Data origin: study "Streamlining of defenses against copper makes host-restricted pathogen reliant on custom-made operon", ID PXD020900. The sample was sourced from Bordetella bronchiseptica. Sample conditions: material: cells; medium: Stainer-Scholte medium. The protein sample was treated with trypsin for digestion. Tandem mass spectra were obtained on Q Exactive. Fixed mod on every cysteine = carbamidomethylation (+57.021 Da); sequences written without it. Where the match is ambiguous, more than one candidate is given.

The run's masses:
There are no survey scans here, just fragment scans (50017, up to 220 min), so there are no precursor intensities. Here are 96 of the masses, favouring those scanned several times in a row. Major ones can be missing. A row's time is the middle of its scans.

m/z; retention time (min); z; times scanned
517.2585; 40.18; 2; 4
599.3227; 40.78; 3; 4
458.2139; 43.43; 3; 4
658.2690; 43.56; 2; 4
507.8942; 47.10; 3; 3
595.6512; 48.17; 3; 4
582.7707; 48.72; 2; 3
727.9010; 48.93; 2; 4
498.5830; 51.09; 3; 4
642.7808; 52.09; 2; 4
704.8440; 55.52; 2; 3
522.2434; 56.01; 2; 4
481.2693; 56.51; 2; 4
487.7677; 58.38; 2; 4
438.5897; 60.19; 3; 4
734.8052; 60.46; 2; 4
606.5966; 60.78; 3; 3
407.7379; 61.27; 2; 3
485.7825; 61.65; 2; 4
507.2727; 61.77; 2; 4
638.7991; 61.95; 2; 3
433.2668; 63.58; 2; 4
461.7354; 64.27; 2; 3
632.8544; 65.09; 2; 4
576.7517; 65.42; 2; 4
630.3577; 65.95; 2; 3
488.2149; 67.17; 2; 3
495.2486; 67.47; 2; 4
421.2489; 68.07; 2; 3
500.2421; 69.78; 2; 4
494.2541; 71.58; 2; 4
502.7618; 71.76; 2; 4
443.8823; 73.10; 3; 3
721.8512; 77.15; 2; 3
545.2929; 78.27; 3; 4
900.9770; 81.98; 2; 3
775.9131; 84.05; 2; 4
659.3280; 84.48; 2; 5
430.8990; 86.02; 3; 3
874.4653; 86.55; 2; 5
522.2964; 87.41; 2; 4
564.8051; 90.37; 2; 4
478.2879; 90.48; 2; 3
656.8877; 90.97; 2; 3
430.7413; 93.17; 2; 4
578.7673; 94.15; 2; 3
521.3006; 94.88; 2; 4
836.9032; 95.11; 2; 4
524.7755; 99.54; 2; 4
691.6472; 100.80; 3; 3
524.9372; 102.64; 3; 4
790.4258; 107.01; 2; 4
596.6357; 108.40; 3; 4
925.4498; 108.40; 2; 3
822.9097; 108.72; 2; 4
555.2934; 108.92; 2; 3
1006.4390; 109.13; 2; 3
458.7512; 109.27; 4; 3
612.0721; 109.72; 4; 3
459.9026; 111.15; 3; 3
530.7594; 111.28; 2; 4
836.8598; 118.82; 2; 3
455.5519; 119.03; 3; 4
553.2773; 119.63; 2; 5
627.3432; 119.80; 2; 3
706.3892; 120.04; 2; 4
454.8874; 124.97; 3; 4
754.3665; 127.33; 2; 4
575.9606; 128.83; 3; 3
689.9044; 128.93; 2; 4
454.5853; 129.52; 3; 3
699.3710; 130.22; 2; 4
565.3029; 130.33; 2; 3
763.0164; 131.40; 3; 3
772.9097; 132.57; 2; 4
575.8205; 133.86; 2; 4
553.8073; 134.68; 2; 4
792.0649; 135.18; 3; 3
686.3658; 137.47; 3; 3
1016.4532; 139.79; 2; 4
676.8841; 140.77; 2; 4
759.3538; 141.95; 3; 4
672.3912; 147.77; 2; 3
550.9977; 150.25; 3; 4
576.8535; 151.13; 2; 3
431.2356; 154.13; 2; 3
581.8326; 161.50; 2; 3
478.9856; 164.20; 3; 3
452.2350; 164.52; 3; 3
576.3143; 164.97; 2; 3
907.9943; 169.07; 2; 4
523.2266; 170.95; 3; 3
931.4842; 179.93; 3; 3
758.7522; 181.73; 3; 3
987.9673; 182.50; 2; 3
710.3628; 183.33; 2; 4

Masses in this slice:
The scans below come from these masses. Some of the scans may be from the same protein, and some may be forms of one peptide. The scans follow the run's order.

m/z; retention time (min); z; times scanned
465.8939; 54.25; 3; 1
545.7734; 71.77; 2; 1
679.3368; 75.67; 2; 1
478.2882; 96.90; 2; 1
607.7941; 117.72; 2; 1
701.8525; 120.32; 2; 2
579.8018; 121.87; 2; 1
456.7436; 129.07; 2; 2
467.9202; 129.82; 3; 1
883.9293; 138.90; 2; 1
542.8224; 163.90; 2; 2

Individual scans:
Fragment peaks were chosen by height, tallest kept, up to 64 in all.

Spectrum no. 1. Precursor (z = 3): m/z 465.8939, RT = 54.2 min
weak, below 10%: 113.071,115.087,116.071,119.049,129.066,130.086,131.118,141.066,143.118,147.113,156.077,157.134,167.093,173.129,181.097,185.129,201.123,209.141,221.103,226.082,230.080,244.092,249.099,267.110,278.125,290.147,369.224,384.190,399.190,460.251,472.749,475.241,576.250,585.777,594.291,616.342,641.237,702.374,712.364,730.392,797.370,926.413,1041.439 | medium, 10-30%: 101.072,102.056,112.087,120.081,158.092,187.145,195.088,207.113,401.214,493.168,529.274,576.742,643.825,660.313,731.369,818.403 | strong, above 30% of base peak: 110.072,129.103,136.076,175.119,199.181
Proposed peptides:
1. IIQDEHMQPER (confident, 99%)
Protein: Lytic murein transglycosylase (L490_3399, A0ABR4RFE2)
Peaks accounted for:
| m/z | ion |
|---|---|
| 101.072 | imm(Q) |
| 102.056 | imm(E) |
| 110.072 | imm(H) |
| 112.087 | imm(R-NH3) |
| 158.092 | y1-NH3 |
| 175.119 | y1 |
| 199.181 | a2 |
| 384.190 | y3-NH3 |
| 399.190 | y6++ |
| 401.214 | y3 |
| 529.274 | y4 |
| 576.250 | y9-H2O++ |
| 576.742 | y9-NH3++ |
| 660.313 | y5 |
| 797.370 | y6 |
| 926.413 | y7 |
| 1041.439 | y8 |

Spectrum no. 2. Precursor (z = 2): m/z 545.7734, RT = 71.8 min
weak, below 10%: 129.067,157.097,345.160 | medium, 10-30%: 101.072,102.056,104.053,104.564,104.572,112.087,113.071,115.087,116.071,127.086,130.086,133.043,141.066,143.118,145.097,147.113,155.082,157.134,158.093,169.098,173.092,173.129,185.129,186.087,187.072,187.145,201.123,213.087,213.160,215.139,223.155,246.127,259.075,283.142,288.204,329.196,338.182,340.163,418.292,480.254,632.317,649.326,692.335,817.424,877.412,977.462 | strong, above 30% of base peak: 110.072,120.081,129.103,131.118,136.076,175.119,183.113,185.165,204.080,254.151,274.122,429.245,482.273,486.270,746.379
Proposed peptides:
1. LCAPYGPGQK (confident, 99%)
Protein: UDP-glucose 4-epimerase (BB0124, A0A0H3LGF7)
Peaks accounted for:
| m/z | ion |
|---|---|
| 101.072 | imm(Q) |
| 129.103 | y1-H2O |
| 130.086 | y1-NH3 |
| 133.043 | imm(C(cam)) |
| 136.076 | imm(Y) |
| 147.113 | y1 |
| 246.127 | a2 |
| 274.122 | b2 |
| 283.142 | internal PGQ |
| 340.163 | internal GPGQ |
| 345.160 | b3 |
| 429.245 | y4 |
| 486.270 | y5 |
| 649.326 | y6 |
| 746.379 | y7 |
| 817.424 | y8 |
| 977.462 | y9 |

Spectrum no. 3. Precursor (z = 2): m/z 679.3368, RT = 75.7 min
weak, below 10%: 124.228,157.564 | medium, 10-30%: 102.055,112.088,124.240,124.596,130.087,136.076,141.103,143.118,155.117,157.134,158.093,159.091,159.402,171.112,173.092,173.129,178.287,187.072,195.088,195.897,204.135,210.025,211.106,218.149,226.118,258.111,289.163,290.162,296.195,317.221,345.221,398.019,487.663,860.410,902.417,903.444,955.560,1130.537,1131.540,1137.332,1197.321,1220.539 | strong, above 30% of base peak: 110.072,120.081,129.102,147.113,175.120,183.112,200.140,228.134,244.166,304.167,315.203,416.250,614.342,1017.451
Proposed peptides:
1. NLLYEFEHHR (unlikely, 30%)
Protein: Uncharacterized protein (L490_2935, A0ABR4RBT3), if the peptide is right
Peaks accounted for:
| m/z | ion |
|---|---|
| 102.055 | imm(E) |
| 110.072 | imm(H) |
| 112.088 | imm(R-NH3) |
| 120.081 | imm(F) |
| 136.076 | imm(Y) |
| 158.093 | y1-NH3 |
| 175.120 | y1 |
| 200.140 | a2 |
| 211.106 | b2-NH3 |
| 228.134 | b2 |
| 1017.451 | y7 |
| 1130.537 | y8 |

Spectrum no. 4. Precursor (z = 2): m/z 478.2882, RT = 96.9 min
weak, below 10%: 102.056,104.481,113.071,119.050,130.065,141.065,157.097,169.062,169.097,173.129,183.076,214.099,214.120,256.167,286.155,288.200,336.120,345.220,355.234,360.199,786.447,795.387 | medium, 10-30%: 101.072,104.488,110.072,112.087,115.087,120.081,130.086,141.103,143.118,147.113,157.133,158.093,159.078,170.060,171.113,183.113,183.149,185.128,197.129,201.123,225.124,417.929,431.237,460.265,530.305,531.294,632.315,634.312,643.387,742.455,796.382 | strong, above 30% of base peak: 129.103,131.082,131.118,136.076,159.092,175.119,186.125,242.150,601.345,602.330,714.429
Proposed peptides:
1. LQLAVAAGGR (confident, 99%)
Protein: Biotin carboxylase (accC, A0A0H3LT99)
Peaks accounted for:
| m/z | ion |
|---|---|
| 101.072 | imm(Q) |
| 112.087 | imm(R-NH3) |
| 158.093 | y1-NH3 |
| 175.119 | y1 |
| 225.124 | b2-NH3 |
| 242.150 | b2 |
| 355.234 | b3 |
| 360.199 | y4 |
| 431.237 | y5 |
| 530.305 | y6 |
| 601.345 | y7 |
| 714.429 | y8 |

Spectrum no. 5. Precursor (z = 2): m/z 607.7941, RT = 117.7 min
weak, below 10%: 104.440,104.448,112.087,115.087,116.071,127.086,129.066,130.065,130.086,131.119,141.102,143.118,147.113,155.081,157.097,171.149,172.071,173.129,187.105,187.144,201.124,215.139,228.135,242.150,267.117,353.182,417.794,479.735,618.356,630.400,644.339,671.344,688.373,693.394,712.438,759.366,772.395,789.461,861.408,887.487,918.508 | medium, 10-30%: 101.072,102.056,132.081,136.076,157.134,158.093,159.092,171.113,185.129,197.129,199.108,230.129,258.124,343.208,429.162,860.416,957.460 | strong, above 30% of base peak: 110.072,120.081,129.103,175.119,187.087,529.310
Proposed peptides:
1. AWPTDDPGLSR (confident, 99%)
Protein: Lytic murein transglycosylase (L490_3399, A0ABR4RFE2)
Peaks accounted for:
| m/z | ion |
|---|---|
| 112.087 | imm(R-NH3) |
| 158.093 | y1-NH3 |
| 159.092 | imm(W) |
| 175.119 | y1 |
| 230.129 | a2 |
| 258.124 | b2 |
| 429.162 | internal PTDD |
| 529.310 | y5 |
| 644.339 | y6 |
| 759.366 | y7 |
| 860.416 | y8 |
| 957.460 | y9 |

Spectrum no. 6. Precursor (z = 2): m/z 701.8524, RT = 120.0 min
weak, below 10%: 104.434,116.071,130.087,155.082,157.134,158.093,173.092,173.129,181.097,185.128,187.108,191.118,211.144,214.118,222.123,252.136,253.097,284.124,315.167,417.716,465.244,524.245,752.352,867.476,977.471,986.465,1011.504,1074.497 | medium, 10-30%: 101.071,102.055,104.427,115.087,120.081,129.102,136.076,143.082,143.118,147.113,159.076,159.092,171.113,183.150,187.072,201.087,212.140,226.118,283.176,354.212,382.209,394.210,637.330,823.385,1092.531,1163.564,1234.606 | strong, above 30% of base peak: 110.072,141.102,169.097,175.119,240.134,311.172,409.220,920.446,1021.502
Proposed peptides:
1. APAAATPADLDAYR (confident, 99%)
Protein: Lytic murein transglycosylase (L490_3399, A0ABR4RFE2)
Peaks accounted for:
| m/z | ion |
|---|---|
| 115.087 | internal AA-CO |
| 136.076 | imm(Y) |
| 141.102 | a2 |
| 143.082 | internal AA |
| 155.082 | internal AT-H2O |
| 158.093 | y1-NH3 |
| 159.076 | internal AD-CO |
| 169.097 | b2 |
| 173.092 | internal AT |
| 175.119 | y1 |
| 187.072 | internal AD |
| 212.140 | a3 |
| 214.118 | internal AAA |
| 222.123 | b3-H2O |
| 240.134 | b3 |
| 283.176 | a4 |
| 284.124 | internal PAD |
| 311.172 | b4 |
| 315.167 | internal AAAT |
| 354.212 | a5 |
| 382.209 | b5 |
| 409.220 | y3 |
| 465.244 | b6-H2O |
| 524.245 | y4 |
| 637.330 | y5 |
| 752.352 | y6 |
| 823.385 | y7 |
| 920.446 | y8 |
| 1021.502 | y9 |
| 1092.531 | y10 |
| 1163.564 | y11 |
| 1234.606 | y12 |

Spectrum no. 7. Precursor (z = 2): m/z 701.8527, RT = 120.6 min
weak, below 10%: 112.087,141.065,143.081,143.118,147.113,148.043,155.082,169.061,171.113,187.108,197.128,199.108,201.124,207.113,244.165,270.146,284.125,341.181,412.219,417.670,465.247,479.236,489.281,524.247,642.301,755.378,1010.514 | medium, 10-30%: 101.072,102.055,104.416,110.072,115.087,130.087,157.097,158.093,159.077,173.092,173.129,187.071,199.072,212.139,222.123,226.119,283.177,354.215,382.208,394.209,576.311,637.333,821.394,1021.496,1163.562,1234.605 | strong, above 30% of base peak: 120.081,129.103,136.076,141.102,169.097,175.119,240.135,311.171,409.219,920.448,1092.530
Same precursor as scan 6. The peaks in common include that scan's y3, y4, y5, y8, y9, y10, y11 and y12.
Proposed peptides:
1. APAAATPADLDAYR (confident, 99%)
Protein: Lytic murein transglycosylase (L490_3399, A0ABR4RFE2)
Peaks accounted for:
| m/z | ion |
|---|---|
| 112.087 | imm(R-NH3) |
| 115.087 | internal AA-CO |
| 136.076 | imm(Y) |
| 141.102 | a2 |
| 143.081 | internal AA |
| 155.082 | internal AT-H2O |
| 158.093 | y1-NH3 |
| 159.077 | internal AD-CO |
| 169.097 | b2 |
| 171.113 | internal TP-CO |
| 173.092 | internal AT |
| 175.119 | y1 |
| 187.071 | internal AD |
| 199.108 | internal TP |
| 212.139 | a3 |
| 222.123 | b3-H2O |
| 240.135 | b3 |
| 270.146 | internal ATP |
| 283.177 | a4 |
| 284.125 | internal PAD |
| 311.171 | b4 |
| 341.181 | internal AATP |
| 354.215 | a5 |
| 382.208 | b5 |
| 409.219 | y3 |
| 412.219 | internal PAAAT |
| 465.247 | b6-H2O |
| 524.247 | y4 |
| 637.333 | y5 |
| 920.448 | y8 |
| 1021.496 | y9 |
| 1092.530 | y10 |
| 1163.562 | y11 |
| 1234.605 | y12 |

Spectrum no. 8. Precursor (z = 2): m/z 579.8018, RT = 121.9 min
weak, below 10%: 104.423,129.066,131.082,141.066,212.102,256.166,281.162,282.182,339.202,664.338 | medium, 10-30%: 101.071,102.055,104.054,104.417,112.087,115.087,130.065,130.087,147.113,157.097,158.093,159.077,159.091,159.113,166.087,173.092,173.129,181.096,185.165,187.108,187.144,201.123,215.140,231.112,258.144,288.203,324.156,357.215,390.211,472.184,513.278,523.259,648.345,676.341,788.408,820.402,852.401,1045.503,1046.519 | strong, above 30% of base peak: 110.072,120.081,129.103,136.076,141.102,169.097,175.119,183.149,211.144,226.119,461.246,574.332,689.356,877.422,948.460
Proposed peptides:
1. LPAGMDLAGTGR (confident, 99%)
Protein: Lytic murein transglycosylase (L490_3399, A0ABR4RFE2)
Peaks accounted for:
| m/z | ion |
|---|---|
| 104.054 | imm(M) |
| 112.087 | imm(R-NH3) |
| 158.093 | y1-NH3 |
| 175.119 | y1 |
| 183.149 | a2 |
| 211.144 | b2 |
| 226.119 | internal PAG |
| 282.182 | b3 |
| 339.202 | b4 |
| 390.211 | y4 |
| 461.246 | y5 |
| 472.184 | internal PAGMD |
| 523.259 | y11++ |
| 574.332 | y6 |
| 689.356 | y7 |
| 820.402 | y8 |
| 877.422 | y9 |
| 948.460 | y10 |
| 1045.503 | y11 |

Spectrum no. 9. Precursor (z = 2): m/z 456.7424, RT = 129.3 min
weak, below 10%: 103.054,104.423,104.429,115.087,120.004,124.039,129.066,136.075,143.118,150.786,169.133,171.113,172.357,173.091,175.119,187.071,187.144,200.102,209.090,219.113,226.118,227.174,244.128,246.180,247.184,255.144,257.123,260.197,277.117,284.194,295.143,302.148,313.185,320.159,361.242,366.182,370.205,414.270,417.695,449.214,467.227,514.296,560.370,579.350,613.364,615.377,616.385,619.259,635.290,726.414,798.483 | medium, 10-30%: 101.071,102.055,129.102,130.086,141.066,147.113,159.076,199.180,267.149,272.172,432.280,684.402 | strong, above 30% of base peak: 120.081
Proposed peptides:
1. GEFFATLK (probable, 90%)
Protein: Lytic murein transglycosylase (L490_3399, A0ABR4RFE2)
Peaks accounted for:
| m/z | ion |
|---|---|
| 102.055 | imm(E) |
| 120.081 | imm(F) |
| 129.102 | y1-H2O |
| 130.086 | y1-NH3 |
| 147.113 | y1 |
| 159.076 | a2 |
| 173.091 | internal AT |
| 187.071 | b2 |
| 219.113 | internal FA |
| 260.197 | y2 |
| 267.149 | internal FF-CO |
| 277.117 | internal EF |
| 295.143 | internal FF |
| 302.148 | internal FAT-H2O |
| 320.159 | internal FAT |
| 361.242 | y3 |
| 366.182 | internal FFA |
| 414.270 | y4-H2O |
| 432.280 | y4 |
| 467.227 | internal FFAT |
| 579.350 | y5 |
| 726.414 | y6 |

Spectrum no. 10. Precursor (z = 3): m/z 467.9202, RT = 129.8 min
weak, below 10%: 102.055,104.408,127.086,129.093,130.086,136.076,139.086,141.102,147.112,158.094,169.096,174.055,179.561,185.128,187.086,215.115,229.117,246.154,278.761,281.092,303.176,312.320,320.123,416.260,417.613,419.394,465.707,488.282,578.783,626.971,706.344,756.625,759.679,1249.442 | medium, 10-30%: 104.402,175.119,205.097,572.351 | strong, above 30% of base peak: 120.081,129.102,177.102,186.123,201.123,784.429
Proposed peptides:
1. GFDIGKPDGVIGAR (confident, 99%)
Protein: Lytic murein transglycosylase (L490_3399, A0ABR4RFE2)
Peaks accounted for:
| m/z | ion |
|---|---|
| 120.081 | imm(F) |
| 158.094 | y1-NH3 |
| 175.119 | y1 |
| 177.102 | a2 |
| 186.123 | internal GK |
| 187.086 | b2-H2O |
| 201.123 | internal DI-CO |
| 205.097 | b2 |
| 229.117 | internal DI |
| 246.154 | y2 |
| 303.176 | y3 |
| 320.123 | b3 |
| 416.260 | y4 |
| 572.351 | y6 |
| 784.429 | y8 |

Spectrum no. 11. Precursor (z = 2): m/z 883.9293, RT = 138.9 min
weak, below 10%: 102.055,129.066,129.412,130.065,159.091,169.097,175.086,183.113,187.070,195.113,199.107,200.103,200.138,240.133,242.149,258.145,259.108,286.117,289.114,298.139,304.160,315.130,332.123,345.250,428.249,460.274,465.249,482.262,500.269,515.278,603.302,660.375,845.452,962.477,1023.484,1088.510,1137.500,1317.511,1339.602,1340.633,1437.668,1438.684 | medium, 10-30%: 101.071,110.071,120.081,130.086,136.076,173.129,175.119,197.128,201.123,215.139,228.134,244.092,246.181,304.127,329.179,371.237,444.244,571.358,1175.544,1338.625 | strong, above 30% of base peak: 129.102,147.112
Proposed peptides:
1. TVQVYSSADEDSLPVR with an M+1 precursor (confident, 99%)
Protein: Biotin carboxylase (accC, A0A0H3LT99)
Peaks accounted for:
| m/z | ion |
|---|---|
| 101.071 | imm(Q) |
| 102.055 | imm(E) |
| 136.076 | imm(Y) |
| 173.129 | a2 |
| 175.119 | y1 |
| 183.113 | b2-H2O |
| 201.123 | b2 |
| 329.179 | b3 |
| 371.237 | y3 |
| 428.249 | b4 |
| 571.358 | y5 |
| 1088.510 | y10 |
| 1175.544 | y11 |
| 1338.625 | y12 |
| 1437.668 | y13 |

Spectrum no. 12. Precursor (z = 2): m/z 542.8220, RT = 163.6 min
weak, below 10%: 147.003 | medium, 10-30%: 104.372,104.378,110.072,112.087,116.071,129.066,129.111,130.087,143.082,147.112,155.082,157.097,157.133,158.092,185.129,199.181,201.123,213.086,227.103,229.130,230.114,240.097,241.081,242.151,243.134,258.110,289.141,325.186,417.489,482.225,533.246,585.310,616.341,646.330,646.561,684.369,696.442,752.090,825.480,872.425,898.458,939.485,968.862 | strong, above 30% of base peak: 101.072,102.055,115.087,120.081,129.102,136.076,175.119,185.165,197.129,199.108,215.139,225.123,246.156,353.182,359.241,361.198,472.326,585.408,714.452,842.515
Proposed peptides:
1. ELQELLLAR (confident, 99%)
Protein: Lytic murein transglycosylase (L490_3399, A0ABR4RFE2)
Peaks accounted for:
| m/z | ion |
|---|---|
| 101.072 | imm(Q) |
| 102.055 | a1 |
| 112.087 | imm(R-NH3) |
| 157.133 | internal LA-CO |
| 158.092 | y1-NH3 |
| 175.119 | y1 |
| 185.129 | internal LA |
| 215.139 | a2 |
| 225.123 | b2-H2O |
| 229.130 | y2-NH3 |
| 230.114 | internal QE-CO |
| 240.097 | internal QE-H2O |
| 242.151 | internal LQ |
| 243.134 | b2 |
| 246.156 | y2 |
| 258.110 | internal QE |
| 353.182 | b3-H2O |
| 359.241 | y3 |
| 472.326 | y4 |
| 482.225 | b4-H2O |
| 585.408 | y5 |
| 696.442 | y6-H2O |
| 714.452 | y6 |
| 825.480 | y7-NH3 |
| 842.515 | y7 |

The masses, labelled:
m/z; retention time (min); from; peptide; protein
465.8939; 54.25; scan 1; IIQDEHMQPER; Lytic murein transglycosylase (A0ABR4RFE2)
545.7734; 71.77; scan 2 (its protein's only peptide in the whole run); LCAPYGPGQK; UDP-glucose 4-epimerase (A0A0H3LGF7) (rests on one peptide)
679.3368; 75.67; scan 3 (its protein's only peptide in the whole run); NLLYEFEHHR (only a guess); Uncharacterized protein (A0ABR4RBT3), if the peptide is right (rests on one peptide)
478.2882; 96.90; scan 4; LQLAVAAGGR; accC
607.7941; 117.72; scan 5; AWPTDDPGLSR; Lytic murein transglycosylase (A0ABR4RFE2)
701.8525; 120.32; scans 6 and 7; APAAATPADLDAYR; Lytic murein transglycosylase (A0ABR4RFE2)
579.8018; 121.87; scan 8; LPAGMDLAGTGR; Lytic murein transglycosylase (A0ABR4RFE2)
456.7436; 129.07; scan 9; GEFFATLK; Lytic murein transglycosylase (A0ABR4RFE2)
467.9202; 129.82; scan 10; GFDIGKPDGVIGAR; Lytic murein transglycosylase (A0ABR4RFE2)
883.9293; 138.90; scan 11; TVQVYSSADEDSLPVR with an M+1 precursor; accC
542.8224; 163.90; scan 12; ELQELLLAR; Lytic murein transglycosylase (A0ABR4RFE2)

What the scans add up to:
- Scans 1, 5, 6, 7, 8, 9, 10 and 12: 7 peptides of Lytic murein transglycosylase (L490_3399, A0ABR4RFE2). These scans cover residues 27-40, 166-184, 250-261, 341-351 and 356-378 of its 409 residues.
- Scans 4 and 11: 2 peptides of Biotin carboxylase (accC, A0A0H3LT99). These scans cover residues 29-44 and 312-321 of its 456 residues.